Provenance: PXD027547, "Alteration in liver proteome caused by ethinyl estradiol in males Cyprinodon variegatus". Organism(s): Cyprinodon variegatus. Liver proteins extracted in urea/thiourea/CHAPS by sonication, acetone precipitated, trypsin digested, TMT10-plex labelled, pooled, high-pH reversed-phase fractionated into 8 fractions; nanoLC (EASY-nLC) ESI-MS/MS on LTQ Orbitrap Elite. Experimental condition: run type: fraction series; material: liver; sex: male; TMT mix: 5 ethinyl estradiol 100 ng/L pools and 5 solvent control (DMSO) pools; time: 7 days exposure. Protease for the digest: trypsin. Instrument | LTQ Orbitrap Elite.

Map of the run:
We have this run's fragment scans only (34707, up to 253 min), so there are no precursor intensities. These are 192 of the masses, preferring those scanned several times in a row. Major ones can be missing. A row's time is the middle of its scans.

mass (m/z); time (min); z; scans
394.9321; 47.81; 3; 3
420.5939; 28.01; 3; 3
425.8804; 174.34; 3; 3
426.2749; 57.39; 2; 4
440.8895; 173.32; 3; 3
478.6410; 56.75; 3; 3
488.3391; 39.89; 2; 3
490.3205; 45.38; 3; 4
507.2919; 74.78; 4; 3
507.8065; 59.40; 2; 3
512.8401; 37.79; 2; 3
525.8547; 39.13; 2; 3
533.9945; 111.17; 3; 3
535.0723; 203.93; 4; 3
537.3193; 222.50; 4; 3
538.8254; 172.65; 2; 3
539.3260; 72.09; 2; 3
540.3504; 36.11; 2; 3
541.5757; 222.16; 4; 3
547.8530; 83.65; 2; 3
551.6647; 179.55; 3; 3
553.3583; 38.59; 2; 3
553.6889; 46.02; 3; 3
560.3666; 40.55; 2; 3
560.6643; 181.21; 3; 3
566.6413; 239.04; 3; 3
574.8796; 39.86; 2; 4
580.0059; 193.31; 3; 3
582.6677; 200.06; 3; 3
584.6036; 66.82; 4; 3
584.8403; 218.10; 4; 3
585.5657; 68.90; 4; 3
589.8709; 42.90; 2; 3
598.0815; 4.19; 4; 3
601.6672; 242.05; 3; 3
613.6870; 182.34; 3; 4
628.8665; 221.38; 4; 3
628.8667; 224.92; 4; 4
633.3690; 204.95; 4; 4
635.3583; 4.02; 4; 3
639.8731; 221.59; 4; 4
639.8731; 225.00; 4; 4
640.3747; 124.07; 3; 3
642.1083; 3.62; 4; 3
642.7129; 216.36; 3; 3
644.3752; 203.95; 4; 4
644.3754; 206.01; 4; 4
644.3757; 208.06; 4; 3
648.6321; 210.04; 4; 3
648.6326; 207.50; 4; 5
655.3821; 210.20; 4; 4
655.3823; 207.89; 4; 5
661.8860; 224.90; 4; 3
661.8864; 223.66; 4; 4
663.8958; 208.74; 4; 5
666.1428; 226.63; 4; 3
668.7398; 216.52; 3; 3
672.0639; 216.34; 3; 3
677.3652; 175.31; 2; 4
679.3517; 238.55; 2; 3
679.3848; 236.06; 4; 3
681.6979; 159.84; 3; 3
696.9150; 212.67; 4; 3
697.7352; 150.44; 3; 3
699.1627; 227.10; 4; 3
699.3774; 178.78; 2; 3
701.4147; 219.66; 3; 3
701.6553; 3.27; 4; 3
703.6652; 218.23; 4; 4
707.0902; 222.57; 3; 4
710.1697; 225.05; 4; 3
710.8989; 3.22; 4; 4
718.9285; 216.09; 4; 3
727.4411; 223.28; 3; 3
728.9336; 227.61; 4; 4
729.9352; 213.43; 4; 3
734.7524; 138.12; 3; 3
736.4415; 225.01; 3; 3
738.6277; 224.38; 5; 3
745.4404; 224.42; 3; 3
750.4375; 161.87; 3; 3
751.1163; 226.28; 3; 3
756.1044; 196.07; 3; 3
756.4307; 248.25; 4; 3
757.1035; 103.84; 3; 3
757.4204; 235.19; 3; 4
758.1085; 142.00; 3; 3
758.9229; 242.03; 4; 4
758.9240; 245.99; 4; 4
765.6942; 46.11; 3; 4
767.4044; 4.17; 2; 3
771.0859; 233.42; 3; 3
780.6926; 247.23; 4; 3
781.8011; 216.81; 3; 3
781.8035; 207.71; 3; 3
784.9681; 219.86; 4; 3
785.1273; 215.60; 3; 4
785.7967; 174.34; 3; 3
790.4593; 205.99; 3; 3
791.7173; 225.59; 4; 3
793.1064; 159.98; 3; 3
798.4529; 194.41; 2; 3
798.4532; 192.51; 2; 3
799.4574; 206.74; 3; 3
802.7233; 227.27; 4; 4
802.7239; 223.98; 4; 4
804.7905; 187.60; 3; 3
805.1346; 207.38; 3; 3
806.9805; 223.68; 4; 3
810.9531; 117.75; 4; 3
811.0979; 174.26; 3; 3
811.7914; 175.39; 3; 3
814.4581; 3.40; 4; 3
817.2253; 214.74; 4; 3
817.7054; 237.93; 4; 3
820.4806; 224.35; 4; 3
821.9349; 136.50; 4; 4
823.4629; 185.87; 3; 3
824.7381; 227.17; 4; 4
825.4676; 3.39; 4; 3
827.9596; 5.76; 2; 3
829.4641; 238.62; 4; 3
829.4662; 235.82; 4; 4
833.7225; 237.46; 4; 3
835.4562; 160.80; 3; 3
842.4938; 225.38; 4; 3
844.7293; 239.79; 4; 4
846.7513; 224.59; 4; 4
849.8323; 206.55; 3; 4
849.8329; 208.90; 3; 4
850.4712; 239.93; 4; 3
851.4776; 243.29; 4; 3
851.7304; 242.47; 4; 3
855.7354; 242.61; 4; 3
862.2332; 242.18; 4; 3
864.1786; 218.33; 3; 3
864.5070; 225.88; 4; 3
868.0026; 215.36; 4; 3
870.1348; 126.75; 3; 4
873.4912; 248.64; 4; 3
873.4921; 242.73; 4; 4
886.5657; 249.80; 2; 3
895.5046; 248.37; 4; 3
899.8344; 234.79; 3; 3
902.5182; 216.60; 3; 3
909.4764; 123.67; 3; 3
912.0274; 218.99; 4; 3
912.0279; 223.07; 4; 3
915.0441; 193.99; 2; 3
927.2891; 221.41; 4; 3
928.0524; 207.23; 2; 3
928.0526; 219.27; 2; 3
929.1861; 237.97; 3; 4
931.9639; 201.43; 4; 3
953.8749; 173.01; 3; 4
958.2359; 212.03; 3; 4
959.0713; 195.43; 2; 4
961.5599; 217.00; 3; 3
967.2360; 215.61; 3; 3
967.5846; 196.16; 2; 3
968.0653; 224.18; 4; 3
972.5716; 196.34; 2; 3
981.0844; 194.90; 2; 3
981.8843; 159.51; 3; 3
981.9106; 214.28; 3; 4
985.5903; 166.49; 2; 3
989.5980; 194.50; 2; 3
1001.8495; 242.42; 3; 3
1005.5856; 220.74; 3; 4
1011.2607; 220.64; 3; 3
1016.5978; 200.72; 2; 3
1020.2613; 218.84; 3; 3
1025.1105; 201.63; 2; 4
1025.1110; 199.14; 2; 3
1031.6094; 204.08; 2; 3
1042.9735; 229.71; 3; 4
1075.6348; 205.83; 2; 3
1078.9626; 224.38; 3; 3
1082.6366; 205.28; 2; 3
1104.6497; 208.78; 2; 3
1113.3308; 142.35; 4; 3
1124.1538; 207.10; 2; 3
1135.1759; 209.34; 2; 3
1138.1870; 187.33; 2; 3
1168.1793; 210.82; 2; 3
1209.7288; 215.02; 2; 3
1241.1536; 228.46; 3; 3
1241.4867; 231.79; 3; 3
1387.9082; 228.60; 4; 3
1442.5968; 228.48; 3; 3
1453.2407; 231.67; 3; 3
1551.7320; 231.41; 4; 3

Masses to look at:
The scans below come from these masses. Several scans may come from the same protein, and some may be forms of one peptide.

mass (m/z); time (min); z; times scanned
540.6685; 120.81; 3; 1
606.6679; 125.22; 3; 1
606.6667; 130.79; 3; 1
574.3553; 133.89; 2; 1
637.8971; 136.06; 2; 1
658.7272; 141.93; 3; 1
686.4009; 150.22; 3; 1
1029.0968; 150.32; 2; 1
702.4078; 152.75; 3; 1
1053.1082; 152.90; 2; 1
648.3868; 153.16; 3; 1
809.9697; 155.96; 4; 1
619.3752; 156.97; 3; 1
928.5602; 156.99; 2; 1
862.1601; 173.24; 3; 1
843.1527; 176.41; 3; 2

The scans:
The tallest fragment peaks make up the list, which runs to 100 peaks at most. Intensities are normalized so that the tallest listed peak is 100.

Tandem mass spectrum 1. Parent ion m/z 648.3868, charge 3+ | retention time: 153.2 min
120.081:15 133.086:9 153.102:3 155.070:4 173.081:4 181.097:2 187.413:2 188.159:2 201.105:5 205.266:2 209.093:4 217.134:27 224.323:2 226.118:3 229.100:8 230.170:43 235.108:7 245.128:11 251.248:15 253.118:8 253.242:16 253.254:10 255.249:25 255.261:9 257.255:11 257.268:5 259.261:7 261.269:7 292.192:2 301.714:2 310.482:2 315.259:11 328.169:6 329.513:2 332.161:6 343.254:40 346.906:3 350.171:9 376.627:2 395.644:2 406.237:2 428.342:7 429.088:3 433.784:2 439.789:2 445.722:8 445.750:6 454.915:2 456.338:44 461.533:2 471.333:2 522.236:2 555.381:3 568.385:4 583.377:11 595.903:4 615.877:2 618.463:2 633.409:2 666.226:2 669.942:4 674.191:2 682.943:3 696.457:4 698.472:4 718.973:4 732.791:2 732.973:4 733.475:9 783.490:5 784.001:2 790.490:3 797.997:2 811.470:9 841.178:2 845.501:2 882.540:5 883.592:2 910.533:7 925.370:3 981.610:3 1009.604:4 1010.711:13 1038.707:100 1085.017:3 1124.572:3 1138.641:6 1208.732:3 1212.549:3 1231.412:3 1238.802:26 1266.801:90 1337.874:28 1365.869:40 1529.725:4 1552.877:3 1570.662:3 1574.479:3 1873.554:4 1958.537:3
First choice: [TMT6plex]-LIPQK[TMT6plex]PMVVEPFS
How sure: almost certain
Fragment annotation: y2 +FS = 253.118; y3 +P = 350.171; b1 +[TMT6plex]-L = 343.254; b2 +I = 456.338; b5 +PQK[TMT6plex] = 1038.707; b6++ +P = 568.385; b7 +M = 1266.801; b8 +V = 1365.869; b9++ +V = 732.973; y2-H2O = 235.108; y3-H2O = 332.161; a1 = 315.259; a2 = 428.342; a5 = 1010.711; a7 = 1238.802; a8 = 1337.874; int. PM-CO = 201.105; int. PF-CO = 217.134; int. PQ = 226.118; int. PM = 229.100; int. PF = 245.128; int. PMV = 328.169; int. PQK[TMT6plex] = 583.377; int. IPQK[TMT6plex] = 696.457; int. PQK[TMT6plex]PM = 811.470; int. PQK[TMT6plex]PMV = 910.533; imm F = 120.081; cleaved tag = 230.170

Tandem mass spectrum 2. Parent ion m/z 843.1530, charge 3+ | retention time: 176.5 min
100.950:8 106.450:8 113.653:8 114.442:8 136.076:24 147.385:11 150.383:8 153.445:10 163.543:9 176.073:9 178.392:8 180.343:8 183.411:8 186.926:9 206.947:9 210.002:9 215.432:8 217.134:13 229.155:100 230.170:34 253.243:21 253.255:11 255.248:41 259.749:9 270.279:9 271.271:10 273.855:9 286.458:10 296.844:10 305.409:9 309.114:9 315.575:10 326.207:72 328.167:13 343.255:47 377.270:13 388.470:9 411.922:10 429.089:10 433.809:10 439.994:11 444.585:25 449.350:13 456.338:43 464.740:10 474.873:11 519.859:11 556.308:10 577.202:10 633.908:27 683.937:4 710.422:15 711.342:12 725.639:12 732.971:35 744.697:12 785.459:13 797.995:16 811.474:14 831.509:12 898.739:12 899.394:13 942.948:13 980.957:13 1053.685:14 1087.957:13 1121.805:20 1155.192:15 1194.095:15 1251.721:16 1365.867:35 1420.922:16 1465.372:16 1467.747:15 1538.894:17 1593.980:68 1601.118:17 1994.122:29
Compared with scan 1, this peptide measures about 584.30 Da heavier. Shared peaks include scan 1's b1, b2, b8 and b9++.
First choice: [TMT6plex]-LIPQK[TMT6plex]PMVVEPFSNYPPL
How sure: almost certain
Fragment annotation: y2 +PL = 229.155; y3 +P = 326.207; b1 +[TMT6plex]-L = 343.255; b2 +I = 456.338; b5++ +PQK[TMT6plex] = 519.859; b7++ +PM = 633.908; b8 +V = 1365.867; b9++ +V = 732.971; b10 +E = 1593.980; int. PMV = 328.167; int. PQK[TMT6plex]PM = 811.474; imm Y = 136.076; cleaved tag = 230.170

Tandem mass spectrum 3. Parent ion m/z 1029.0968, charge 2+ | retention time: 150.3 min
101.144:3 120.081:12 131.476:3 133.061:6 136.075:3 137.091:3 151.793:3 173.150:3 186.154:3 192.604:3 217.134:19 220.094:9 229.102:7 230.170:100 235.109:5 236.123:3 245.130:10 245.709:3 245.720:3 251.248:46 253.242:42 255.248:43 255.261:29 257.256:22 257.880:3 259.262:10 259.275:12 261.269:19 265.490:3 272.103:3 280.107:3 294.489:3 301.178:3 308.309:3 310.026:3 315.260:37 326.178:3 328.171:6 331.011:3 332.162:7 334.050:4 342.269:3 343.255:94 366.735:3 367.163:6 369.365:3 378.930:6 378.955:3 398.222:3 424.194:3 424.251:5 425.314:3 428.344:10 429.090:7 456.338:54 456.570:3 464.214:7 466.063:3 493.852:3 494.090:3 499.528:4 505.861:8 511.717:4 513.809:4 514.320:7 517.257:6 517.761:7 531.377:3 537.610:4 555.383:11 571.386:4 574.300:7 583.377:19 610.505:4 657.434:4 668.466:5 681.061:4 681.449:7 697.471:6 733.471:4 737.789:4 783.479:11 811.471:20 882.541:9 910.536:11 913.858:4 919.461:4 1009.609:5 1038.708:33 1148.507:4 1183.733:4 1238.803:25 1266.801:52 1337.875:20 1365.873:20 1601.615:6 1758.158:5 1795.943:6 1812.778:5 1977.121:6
Compared with scan 1, the neutral mass is about 114.04 Da heavier. Recurring here: scan 1's b1, b2, b5, b7 and b8. Moved by the same mass: scan 1's y2 to 367.163 (y3 here), y3 to 464.214 (y4 here).
First choice: [TMT6plex]-LIPQK[TMT6plex]PMVVEPFSN
How sure: almost certain
Fragment annotation: y1 +N = 133.061; y2 +S = 220.094; y3 +F = 367.163; y4 +P = 464.214; b1 +[TMT6plex]-L = 343.255; b2 +I = 456.338; b4 +PQ = 681.449; b5 +K[TMT6plex] = 1038.708; b7 +PM = 1266.801; b8 +V = 1365.873; a1 = 315.260; a2 = 428.344; a7 = 1238.803; a8 = 1337.875; int. PMV = 328.171; int. PFS = 332.162; int. PQK[TMT6plex] = 583.377; int. PQK[TMT6plex]PM = 811.471; int. PQK[TMT6plex]PMV = 910.536; imm F = 120.081; cleaved tag = 230.170

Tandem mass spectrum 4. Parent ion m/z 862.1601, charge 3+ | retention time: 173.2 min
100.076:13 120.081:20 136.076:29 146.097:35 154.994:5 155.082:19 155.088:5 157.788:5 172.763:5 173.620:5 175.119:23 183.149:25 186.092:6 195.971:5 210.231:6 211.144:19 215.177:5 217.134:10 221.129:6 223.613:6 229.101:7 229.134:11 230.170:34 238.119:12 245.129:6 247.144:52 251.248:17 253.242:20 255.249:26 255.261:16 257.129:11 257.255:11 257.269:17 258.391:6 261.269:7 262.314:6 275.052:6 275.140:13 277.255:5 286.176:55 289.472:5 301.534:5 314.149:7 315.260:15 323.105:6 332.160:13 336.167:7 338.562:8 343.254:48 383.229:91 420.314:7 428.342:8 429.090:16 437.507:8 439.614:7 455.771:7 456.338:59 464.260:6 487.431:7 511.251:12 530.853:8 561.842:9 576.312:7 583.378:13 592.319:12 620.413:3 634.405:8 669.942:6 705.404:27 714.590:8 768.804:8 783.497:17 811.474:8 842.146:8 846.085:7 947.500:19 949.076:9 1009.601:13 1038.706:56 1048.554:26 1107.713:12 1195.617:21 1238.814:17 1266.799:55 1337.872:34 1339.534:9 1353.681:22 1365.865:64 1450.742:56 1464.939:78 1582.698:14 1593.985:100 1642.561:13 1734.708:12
Against scan 2, the neutral mass is about 57.02 Da heavier. Shared peaks include that scan's b1, b2, b8 and b10. Shifted by that mass: that scan's y2 to 286.176 (y3 here), y3 to 383.229 (y4 here).
First choice: [TMT6plex]-LIPQK[TMT6plex]PMVVEPFSNYPPLG
How sure: almost certain
Fragment annotation: y3 +PLG = 286.176; y4 +P = 383.229; b1 +[TMT6plex]-L = 343.254; b2 +I = 456.338; b5 +PQK[TMT6plex] = 1038.706; b7 +PM = 1266.799; b8 +V = 1365.865; b9 +V = 1464.939; b10 +E = 1593.985; a1 = 315.260; a2 = 428.342; a8 = 1337.872; int. PFS-H2O = 314.149; int. PFS = 332.160; int. PQK[TMT6plex] = 583.378; int. PQK[TMT6plex]PM = 811.474; imm F = 120.081; imm Y = 136.076; cleaved tag = 230.170

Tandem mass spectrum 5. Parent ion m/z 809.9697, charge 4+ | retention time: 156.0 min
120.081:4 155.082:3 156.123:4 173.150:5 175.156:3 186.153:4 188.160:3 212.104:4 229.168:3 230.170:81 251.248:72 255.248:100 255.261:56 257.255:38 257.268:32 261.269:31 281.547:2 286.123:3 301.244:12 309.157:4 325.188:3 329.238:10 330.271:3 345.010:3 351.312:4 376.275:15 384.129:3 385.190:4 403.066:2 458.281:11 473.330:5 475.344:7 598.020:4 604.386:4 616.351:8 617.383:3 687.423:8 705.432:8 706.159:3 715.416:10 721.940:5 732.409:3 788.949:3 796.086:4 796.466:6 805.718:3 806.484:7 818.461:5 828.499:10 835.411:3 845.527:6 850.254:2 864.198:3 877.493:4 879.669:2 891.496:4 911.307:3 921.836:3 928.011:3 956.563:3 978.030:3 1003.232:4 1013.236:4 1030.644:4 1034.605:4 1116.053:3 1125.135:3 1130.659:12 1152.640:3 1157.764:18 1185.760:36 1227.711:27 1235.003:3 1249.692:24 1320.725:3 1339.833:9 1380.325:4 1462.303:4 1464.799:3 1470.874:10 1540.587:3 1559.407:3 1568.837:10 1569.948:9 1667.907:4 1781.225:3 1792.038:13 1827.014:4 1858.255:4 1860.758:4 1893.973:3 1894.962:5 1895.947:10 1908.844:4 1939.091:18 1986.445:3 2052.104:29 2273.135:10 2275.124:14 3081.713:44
First choice: no peptide assigned

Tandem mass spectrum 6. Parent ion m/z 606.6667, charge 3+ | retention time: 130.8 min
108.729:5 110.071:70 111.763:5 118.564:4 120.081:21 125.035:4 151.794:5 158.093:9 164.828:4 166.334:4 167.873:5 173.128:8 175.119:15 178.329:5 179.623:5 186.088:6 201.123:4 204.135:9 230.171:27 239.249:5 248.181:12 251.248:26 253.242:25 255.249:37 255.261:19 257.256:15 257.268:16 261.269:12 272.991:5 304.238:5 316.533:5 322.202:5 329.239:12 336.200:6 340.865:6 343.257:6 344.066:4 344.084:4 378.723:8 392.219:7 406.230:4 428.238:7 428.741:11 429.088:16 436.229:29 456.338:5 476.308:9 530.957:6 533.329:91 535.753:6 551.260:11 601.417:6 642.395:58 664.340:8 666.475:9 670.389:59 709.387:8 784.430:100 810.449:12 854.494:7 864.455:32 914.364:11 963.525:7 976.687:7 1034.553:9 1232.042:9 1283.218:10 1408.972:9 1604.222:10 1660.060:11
First choice: [TMT6plex]-VFGHNAVSLLN[Deamidated]GGFR
How sure: almost certain
Fragment annotation: y1 +R = 175.119; y4 +GGF = 436.229; y5 +N[Deamidated] = 551.260; y6 +L = 664.340; y8 +SL = 864.455; y9 +V = 963.525; y10 +A = 1034.553; b1 +[TMT6plex]-V = 329.239; b2 +F = 476.308; b3 +G = 533.329; b4 +H = 670.389; b5 +N = 784.430; b6++ +A = 428.238; y1-NH3 = 158.093; a4 = 642.395; int. SL-CO = 173.128; int. NA = 186.088; int. SL = 201.123; imm H = 110.071; imm F = 120.081; cleaved tag = 230.171

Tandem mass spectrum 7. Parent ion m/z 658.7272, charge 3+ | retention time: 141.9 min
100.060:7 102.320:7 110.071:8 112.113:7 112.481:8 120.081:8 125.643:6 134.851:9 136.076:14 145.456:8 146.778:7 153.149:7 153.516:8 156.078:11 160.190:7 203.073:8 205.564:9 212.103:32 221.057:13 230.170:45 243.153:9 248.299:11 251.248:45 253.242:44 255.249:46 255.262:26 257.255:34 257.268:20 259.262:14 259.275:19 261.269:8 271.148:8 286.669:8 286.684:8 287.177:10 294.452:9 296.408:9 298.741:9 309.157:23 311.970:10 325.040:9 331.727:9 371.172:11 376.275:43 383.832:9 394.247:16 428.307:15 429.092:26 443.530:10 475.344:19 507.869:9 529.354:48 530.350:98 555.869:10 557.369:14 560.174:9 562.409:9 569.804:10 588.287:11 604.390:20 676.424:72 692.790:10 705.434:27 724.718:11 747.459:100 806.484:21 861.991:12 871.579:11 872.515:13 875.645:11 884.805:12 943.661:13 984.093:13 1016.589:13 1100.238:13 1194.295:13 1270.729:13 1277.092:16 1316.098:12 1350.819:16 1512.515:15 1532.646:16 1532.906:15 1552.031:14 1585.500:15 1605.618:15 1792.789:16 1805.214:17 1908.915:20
First choice: [TMT6plex]-VVTFAPPNLTTEVK[TMT6plex]
How sure: almost certain
Fragment annotation: y1 +K[TMT6plex] = 376.275; y2 +V = 475.344; y3 +E = 604.390; y4 +T = 705.434; y5 +T = 806.484; b2 +[TMT6plex]-VV = 428.307; b3 +T = 529.354; b4 +F = 676.424; b5 +A = 747.459; y7-NH3 = 1016.589; int. PPN = 309.157; imm F = 120.081; cleaved tag = 230.170

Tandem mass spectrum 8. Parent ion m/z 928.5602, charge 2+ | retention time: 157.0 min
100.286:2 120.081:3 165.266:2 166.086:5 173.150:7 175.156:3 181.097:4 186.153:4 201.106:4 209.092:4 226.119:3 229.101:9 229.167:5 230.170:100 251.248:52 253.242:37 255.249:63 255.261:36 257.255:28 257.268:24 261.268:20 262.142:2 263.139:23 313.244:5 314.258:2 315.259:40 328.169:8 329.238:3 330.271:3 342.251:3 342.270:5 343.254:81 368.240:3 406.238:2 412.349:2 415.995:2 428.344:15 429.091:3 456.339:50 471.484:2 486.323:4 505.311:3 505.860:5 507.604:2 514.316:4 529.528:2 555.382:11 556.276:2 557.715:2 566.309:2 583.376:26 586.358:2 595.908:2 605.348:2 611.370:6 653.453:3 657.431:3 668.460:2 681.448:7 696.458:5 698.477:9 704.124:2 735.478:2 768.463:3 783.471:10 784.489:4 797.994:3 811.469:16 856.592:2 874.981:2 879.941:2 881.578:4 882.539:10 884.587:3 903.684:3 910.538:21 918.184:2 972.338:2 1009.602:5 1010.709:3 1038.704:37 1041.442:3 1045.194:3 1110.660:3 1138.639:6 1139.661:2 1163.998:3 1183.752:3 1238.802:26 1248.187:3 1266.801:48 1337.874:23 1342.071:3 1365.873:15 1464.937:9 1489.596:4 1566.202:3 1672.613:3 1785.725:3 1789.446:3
Compared with scan 1, the neutral mass is about 87.03 Da lighter. Shared peaks include scan 1's b1, b2, b5, b7 and b8. Moved by the same mass: scan 1's y2 to 166.086 (y1 here), y3 to 263.139 (y2 here).
First choice: [TMT6plex]-LIPQK[TMT6plex]PMVVEPF
How sure: almost certain
Fragment annotation: y1 +F = 166.086; y2 +P = 263.139; b1 +[TMT6plex]-L = 343.254; b2 +I = 456.339; b4 +PQ = 681.448; b5 +K[TMT6plex] = 1038.704; b7 +PM = 1266.801; b8 +V = 1365.873; b9 +V = 1464.937; a1 = 315.259; a2 = 428.344; a4 = 653.453; a5 = 1010.709; a7 = 1238.802; a8 = 1337.874; int. PMV = 328.169; int. PMVVE = 556.276; int. PQK[TMT6plex] = 583.376; int. K[TMT6plex]PM = 586.358; int. IPQK[TMT6plex] = 696.458; int. PQK[TMT6plex]PM = 811.469; int. PQK[TMT6plex]PMV = 910.538; imm F = 120.081; cleaved tag = 230.170

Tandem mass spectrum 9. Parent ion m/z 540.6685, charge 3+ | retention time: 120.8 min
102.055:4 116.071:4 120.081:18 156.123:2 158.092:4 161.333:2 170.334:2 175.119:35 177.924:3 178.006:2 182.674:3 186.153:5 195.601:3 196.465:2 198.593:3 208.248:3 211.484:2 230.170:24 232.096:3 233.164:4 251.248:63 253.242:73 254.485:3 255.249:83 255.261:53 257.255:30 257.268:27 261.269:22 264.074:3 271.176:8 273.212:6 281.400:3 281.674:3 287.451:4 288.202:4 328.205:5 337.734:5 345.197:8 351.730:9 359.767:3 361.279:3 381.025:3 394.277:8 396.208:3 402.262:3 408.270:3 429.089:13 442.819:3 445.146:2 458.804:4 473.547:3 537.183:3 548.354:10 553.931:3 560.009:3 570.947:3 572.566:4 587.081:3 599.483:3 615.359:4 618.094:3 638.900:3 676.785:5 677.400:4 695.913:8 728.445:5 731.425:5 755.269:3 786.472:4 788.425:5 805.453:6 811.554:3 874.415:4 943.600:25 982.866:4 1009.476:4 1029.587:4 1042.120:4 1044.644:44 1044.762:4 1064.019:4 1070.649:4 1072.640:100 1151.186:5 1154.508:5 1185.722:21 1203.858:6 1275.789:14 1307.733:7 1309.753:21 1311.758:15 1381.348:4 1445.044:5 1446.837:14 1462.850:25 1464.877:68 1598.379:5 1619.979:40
First choice: [TMT6plex]-DK[TMT6plex]LQELFIR
How sure: almost certain
Fragment annotation: y1 +R = 175.119; y2 +I = 288.202; y4 +LF = 548.354; y5 +E = 677.400; y6 +Q = 805.453; y8 +K[TMT6plex]L = 1275.789; b1 +[TMT6plex]-D = 345.197; b2++ +K[TMT6plex] = 351.730; b3++ +L = 408.270; b4 +Q = 943.600; b5 +E = 1072.640; b6 +L = 1185.722; y1-NH3 = 158.092; y2-NH3 = 271.176; y6-NH3 = 788.425; a5 = 1044.644; p = 1619.979; int. K[TMT6plex]LQE = 728.445; imm E = 102.055; imm F = 120.081; cleaved tag = 230.170

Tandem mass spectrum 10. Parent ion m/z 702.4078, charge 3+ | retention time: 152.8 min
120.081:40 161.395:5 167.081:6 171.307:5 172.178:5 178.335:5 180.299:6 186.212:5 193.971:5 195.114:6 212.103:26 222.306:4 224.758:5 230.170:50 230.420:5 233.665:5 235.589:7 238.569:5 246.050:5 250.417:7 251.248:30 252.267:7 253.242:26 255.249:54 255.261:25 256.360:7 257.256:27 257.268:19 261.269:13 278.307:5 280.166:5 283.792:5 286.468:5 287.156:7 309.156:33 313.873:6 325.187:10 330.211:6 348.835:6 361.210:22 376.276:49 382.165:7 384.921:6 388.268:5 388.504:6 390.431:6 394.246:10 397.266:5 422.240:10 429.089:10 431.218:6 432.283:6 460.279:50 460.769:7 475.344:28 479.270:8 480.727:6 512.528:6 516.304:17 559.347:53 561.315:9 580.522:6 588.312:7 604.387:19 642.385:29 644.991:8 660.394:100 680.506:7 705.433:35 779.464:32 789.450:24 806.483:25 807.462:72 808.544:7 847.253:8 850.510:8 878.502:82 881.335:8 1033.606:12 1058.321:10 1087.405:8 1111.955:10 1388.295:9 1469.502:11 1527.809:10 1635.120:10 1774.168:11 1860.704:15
Against scan 7, this peptide measures about 131.04 Da heavier. The peaks in common include that scan's y1, y2, y3, y4 and y5. Shifted by that mass: that scan's b2 to 559.347 (b3 here), b3 to 660.394 (b4 here), b4 to 807.462 (b5 here), b5 to 878.502 (b6 here).
First choice: [TMT6plex]-MVVTFAPPNLTTEVK[TMT6plex]
How sure: almost certain
Fragment annotation: y1 +K[TMT6plex] = 376.276; y2 +V = 475.344; y3 +E = 604.387; y4 +T = 705.433; y5 +T = 806.483; y7 +NL = 1033.606; b1 +[TMT6plex]-M = 361.210; b2 +V = 460.279; b3 +V = 559.347; b4 +T = 660.394; b5 +F = 807.462; b6 +A = 878.502; b4-H2O = 642.385; b5-H2O = 789.450; a2 = 432.283; a5 = 779.464; a6 = 850.510; int. PP = 195.114; int. PN = 212.103; int. PPN = 309.156; int. PNL = 325.187; int. PPNL = 422.240; imm F = 120.081; cleaved tag = 230.170

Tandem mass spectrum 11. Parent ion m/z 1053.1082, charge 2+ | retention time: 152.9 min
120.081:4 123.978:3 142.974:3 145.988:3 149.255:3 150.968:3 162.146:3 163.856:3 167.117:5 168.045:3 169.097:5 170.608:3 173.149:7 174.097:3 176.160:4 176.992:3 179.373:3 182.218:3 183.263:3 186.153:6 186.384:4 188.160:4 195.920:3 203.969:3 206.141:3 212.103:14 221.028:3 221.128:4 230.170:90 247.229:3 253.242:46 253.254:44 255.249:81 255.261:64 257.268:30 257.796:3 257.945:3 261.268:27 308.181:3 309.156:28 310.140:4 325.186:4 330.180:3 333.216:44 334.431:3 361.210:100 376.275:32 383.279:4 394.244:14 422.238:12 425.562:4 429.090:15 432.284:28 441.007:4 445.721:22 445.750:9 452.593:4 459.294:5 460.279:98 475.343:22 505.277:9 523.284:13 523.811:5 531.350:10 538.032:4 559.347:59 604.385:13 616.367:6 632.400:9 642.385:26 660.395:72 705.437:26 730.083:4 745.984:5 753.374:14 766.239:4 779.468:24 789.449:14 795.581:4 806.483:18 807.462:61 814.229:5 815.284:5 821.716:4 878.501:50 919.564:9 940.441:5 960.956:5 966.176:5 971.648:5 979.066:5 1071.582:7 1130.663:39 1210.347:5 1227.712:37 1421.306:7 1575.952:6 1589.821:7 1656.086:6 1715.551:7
Same neutral mass as scan 10, in a different charge state and at about the same time. The peaks in common include that scan's b4, b5, b6, y1, y2, y3, y4 and y5.
First choice: [TMT6plex]-MVVTFAPPNLTTEVK[TMT6plex]
How sure: almost certain
Fragment annotation: y1 +K[TMT6plex] = 376.275; y2 +V = 475.343; y3 +E = 604.385; y4 +T = 705.437; y5 +T = 806.483; y6 +L = 919.564; y8 +PN = 1130.663; y9 +P = 1227.712; b1 +[TMT6plex]-M = 361.210; b2 +V = 460.279; b3 +V = 559.347; b4 +T = 660.395; b5 +F = 807.462; b6 +A = 878.501; b4-H2O = 642.385; b5-H2O = 789.449; a1 = 333.216; a2 = 432.284; a3 = 531.350; a4 = 632.400; a5 = 779.468; int. AP = 169.097; int. PN = 212.103; int. PPN = 309.156; int. PNL = 325.186; int. PPNL = 422.238; int. PPNLT = 523.284; imm F = 120.081; cleaved tag = 230.170

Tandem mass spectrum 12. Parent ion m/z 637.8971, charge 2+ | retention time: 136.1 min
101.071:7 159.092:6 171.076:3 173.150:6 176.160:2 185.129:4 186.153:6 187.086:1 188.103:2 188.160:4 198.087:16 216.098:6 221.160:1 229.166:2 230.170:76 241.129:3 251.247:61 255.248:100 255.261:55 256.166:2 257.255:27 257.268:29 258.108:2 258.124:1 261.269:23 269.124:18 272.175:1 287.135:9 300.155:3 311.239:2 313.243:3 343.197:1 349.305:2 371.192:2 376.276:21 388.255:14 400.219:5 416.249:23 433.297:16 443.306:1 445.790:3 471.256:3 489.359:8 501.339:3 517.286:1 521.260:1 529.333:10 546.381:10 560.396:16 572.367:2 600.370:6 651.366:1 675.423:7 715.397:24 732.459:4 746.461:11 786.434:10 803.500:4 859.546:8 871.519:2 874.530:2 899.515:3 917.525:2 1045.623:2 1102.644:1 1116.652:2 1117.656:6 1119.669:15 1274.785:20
First choice: [TMT6plex]-WLADALK[TMT6plex]
How sure: almost certain
Fragment annotation: y1 +K[TMT6plex] = 376.276; y2 +L = 489.359; y3 +A = 560.396; y4 +D = 675.423; y5 +A = 746.461; y6 +L = 859.546; b1 +[TMT6plex]-W = 416.249; b2 +L = 529.333; b3 +A = 600.370; b4 +D = 715.397; b5 +A = 786.434; b6 +L = 899.515; a1 = 388.255; a2 = 501.339; a6 = 871.519; p = 1274.785; int. ADA = 258.108; int. LAD = 300.155; int. LADA = 371.192; imm W = 159.092; cleaved tag = 230.170

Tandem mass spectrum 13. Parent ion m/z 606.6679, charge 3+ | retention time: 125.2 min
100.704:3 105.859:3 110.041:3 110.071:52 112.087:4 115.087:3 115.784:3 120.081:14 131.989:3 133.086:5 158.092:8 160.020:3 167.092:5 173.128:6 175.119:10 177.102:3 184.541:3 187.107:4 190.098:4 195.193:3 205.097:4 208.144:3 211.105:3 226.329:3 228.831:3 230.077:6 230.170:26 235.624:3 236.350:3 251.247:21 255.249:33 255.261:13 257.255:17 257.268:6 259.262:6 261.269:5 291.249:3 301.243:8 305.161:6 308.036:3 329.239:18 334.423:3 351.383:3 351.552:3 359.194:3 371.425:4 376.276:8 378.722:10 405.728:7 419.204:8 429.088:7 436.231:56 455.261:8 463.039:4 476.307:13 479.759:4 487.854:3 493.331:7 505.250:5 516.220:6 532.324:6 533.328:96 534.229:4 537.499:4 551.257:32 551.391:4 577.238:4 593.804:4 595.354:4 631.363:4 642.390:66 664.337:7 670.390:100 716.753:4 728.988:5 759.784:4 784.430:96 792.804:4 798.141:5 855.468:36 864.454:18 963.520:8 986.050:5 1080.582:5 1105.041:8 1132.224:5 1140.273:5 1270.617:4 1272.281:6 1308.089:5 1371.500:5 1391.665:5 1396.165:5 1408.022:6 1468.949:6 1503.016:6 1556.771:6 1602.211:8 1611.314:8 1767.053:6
Same precursor as scan 6, but 6 min earlier. Shared peaks include that scan's b4, b5, y1, y4, y5, y6, y8 and y9.
First choice: [TMT6plex]-VFGHNAVSLLN[Deamidated]GGFR
How sure: almost certain
Fragment annotation: y1 +R = 175.119; y4 +GGF = 436.231; y5 +N[Deamidated] = 551.257; y6 +L = 664.337; y8 +SL = 864.454; y9 +V = 963.520; b1 +[TMT6plex]-V = 329.239; b2 +F = 476.307; b3 +G = 533.328; b4 +H = 670.390; b5 +N = 784.430; b6 +A = 855.468; y1-NH3 = 158.092; y2-NH3 = 305.161; y4-NH3 = 419.204; y5-NH3 = 534.229; a1 = 301.243; a4 = 642.390; int. FG-CO = 177.102; int. VS = 187.107; int. FG = 205.097; int. N[Deamidated]GG = 230.077; imm H = 110.071; imm R-NH3 = 112.087; imm F = 120.081; cleaved tag = 230.170

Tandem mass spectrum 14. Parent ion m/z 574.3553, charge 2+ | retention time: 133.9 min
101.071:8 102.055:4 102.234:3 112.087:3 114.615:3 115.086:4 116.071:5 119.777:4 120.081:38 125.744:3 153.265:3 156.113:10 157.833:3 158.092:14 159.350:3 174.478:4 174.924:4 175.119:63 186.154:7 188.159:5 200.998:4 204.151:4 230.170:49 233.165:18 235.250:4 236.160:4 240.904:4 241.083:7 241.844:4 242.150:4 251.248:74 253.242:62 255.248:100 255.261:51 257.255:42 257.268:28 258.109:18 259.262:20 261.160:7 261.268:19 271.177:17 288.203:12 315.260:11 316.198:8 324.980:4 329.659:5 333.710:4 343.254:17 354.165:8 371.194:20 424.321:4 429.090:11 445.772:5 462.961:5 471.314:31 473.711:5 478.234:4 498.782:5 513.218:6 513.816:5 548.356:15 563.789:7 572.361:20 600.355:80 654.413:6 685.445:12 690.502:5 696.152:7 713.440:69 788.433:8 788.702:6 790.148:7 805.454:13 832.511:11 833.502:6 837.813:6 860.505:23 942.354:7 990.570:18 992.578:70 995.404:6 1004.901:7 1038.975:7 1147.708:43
Relative to scan 9, this peptide measures about 472.29 Da lighter. Recurring here: scan 9's y1, y2, y4 and y6. Shifted by that mass: scan 9's b4 to 471.314 (b2 here), b5 to 600.355 (b3 here), b6 to 713.440 (b4 here).
First choice: [TMT6plex]-LQELFIR
How sure: almost certain
Fragment annotation: y1 +R = 175.119; y2 +I = 288.203; y4 +LF = 548.356; y6 +QE = 805.454; b1 +[TMT6plex]-L = 343.254; b2 +Q = 471.314; b3 +E = 600.355; b4 +L = 713.440; b5 +F = 860.505; y1-NH3 = 158.092; y2-NH3 = 271.177; y6-NH3 = 788.433; a1 = 315.260; a3 = 572.361; a4 = 685.445; a5 = 832.511; p = 1147.708; int. QEL = 371.194; imm Q = 101.071; imm E = 102.055; imm R-NH3 = 112.087; imm F = 120.081; cleaved tag = 230.170

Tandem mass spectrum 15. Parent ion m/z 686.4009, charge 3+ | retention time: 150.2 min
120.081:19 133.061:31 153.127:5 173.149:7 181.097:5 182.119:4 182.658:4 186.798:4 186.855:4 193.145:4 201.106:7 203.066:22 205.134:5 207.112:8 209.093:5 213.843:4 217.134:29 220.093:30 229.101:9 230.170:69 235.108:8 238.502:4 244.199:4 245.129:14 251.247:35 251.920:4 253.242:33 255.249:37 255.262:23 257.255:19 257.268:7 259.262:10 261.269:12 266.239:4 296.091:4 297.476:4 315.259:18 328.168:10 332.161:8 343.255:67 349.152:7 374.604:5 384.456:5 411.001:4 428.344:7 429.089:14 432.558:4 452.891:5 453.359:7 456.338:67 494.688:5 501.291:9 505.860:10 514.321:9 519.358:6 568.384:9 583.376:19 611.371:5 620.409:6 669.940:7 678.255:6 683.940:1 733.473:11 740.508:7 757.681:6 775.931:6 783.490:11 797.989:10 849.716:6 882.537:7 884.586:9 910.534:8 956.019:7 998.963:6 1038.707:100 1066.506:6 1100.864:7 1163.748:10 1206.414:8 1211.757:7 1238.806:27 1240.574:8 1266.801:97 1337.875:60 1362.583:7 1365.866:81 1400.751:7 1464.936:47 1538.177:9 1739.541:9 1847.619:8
The same neutral mass as scan 3, at another charge and at about the same time. Shared peaks include that scan's b1, b2, b5, b7, b8, y1 and y2.
First choice: [TMT6plex]-LIPQK[TMT6plex]PMVVEPFSN
How sure: almost certain
Fragment annotation: y1 +N = 133.061; y2 +S = 220.093; b1 +[TMT6plex]-L = 343.255; b2 +I = 456.338; b5 +PQK[TMT6plex] = 1038.707; b6++ +P = 568.384; b7 +M = 1266.801; b8 +V = 1365.866; b9 +V = 1464.936; y2-NH3 = 203.066; y3-H2O = 349.152; a1 = 315.259; a2 = 428.344; a7 = 1238.806; a8 = 1337.875; int. PM-CO = 201.106; int. FS-CO = 207.112; int. PF-CO = 217.134; int. PM = 229.101; int. FS = 235.108; int. PF = 245.129; int. PMV = 328.168; int. PFS = 332.161; int. PQK[TMT6plex] = 583.376; int. PQK[TMT6plex]PMV = 910.534; imm F = 120.081; cleaved tag = 230.170

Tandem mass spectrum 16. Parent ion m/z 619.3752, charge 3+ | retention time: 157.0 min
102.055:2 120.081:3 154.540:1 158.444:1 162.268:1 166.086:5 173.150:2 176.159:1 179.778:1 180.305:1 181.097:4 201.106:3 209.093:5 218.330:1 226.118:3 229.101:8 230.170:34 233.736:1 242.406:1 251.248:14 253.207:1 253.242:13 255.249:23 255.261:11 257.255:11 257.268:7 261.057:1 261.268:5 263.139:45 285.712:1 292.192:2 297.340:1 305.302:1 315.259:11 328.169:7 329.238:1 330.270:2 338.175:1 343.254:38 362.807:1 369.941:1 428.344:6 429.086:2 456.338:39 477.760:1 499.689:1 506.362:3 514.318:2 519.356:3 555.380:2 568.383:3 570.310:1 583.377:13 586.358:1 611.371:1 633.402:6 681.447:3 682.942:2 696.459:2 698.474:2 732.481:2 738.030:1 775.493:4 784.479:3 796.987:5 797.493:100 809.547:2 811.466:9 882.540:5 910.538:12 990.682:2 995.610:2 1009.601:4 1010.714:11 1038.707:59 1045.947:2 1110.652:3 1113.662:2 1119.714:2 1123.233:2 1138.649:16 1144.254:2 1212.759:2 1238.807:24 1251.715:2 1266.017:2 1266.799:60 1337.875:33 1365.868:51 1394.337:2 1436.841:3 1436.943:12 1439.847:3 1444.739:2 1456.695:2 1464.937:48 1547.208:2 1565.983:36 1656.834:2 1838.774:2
Same neutral mass as scan 8, in a different charge state and at about the same time. The peaks in common include that scan's b2, b4, b5, b7, b8, b9, y1 and y2.
First choice: [TMT6plex]-LIPQK[TMT6plex]PMVVEPF
How sure: almost certain
Fragment annotation: y1 +F = 166.086; y2 +P = 263.139; b1 +[TMT6plex]-L = 343.254; b2 +I = 456.338; b4 +PQ = 681.447; b5 +K[TMT6plex] = 1038.707; b6++ +P = 568.383; b7 +M = 1266.799; b8 +V = 1365.868; b9 +V = 1464.937; b10++ +E = 797.493; a1 = 315.259; a2 = 428.344; a5 = 1010.714; a7 = 1238.807; a8 = 1337.875; a9 = 1436.943; int. PM-CO = 201.106; int. PQ = 226.118; int. PM = 229.101; int. PMV = 328.169; int. PQK[TMT6plex] = 583.377; int. K[TMT6plex]PM = 586.358; int. IPQK[TMT6plex] = 696.459; int. PQK[TMT6plex]PM = 811.466; int. PQK[TMT6plex]PMV = 910.538; imm E = 102.055; imm F = 120.081; cleaved tag = 230.170

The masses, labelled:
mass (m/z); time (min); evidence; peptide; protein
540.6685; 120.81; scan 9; [TMT6plex]-DK[TMT6plex]LQELFIR; Sulfurtransferase (A0A3Q2GHI2)
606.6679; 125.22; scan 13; [TMT6plex]-VFGHNAVSLLN[Deamidated]GGFR; Sulfurtransferase (A0A3Q2GHI2)
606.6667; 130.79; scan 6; [TMT6plex]-VFGHNAVSLLN[Deamidated]GGFR; Sulfurtransferase (A0A3Q2GHI2)
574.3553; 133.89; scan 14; [TMT6plex]-LQELFIR; Sulfurtransferase (A0A3Q2GHI2)
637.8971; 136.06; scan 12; [TMT6plex]-WLADALK[TMT6plex]; Sulfurtransferase (A0A3Q2GHI2)
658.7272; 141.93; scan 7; [TMT6plex]-VVTFAPPNLTTEVK[TMT6plex]; Elongation factor 1-alpha (A0A3Q2EEE5)
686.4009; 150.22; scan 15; [TMT6plex]-LIPQK[TMT6plex]PMVVEPFSN; Elongation factor 1-alpha (A0A3Q2EEE5)
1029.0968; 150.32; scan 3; [TMT6plex]-LIPQK[TMT6plex]PMVVEPFSN; Elongation factor 1-alpha (A0A3Q2EEE5)
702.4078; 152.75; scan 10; [TMT6plex]-MVVTFAPPNLTTEVK[TMT6plex]; Elongation factor 1-alpha (A0A3Q2EEE5)
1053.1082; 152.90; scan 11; [TMT6plex]-MVVTFAPPNLTTEVK[TMT6plex]; Elongation factor 1-alpha (A0A3Q2EEE5)
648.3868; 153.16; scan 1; [TMT6plex]-LIPQK[TMT6plex]PMVVEPFS; Elongation factor 1-alpha (A0A3Q2EEE5)
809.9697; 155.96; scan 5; unknown; -
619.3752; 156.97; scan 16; [TMT6plex]-LIPQK[TMT6plex]PMVVEPF; Elongation factor 1-alpha (A0A3Q2EEE5)
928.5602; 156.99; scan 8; [TMT6plex]-LIPQK[TMT6plex]PMVVEPF; Elongation factor 1-alpha (A0A3Q2EEE5)
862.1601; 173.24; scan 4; [TMT6plex]-LIPQK[TMT6plex]PMVVEPFSNYPPLG; Elongation factor 1-alpha (A0A3Q2EEE5)
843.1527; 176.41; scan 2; [TMT6plex]-LIPQK[TMT6plex]PMVVEPFSNYPPL; Elongation factor 1-alpha (A0A3Q2EEE5)

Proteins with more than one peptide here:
- Scans 1, 2, 3, 4, 7, 8, 10, 11, 15 and 16: 7 peptides of Elongation factor 1-alpha (A0A3Q2EEE5). These scans cover residues 276-290 and 404-422 of its 461 residues.
- Scans 6, 9, 12, 13 and 14: 4 peptides of Sulfurtransferase (A0A3Q2GHI2). These scans cover residues 19-25, 120-134 and 228-236 of its 298 residues.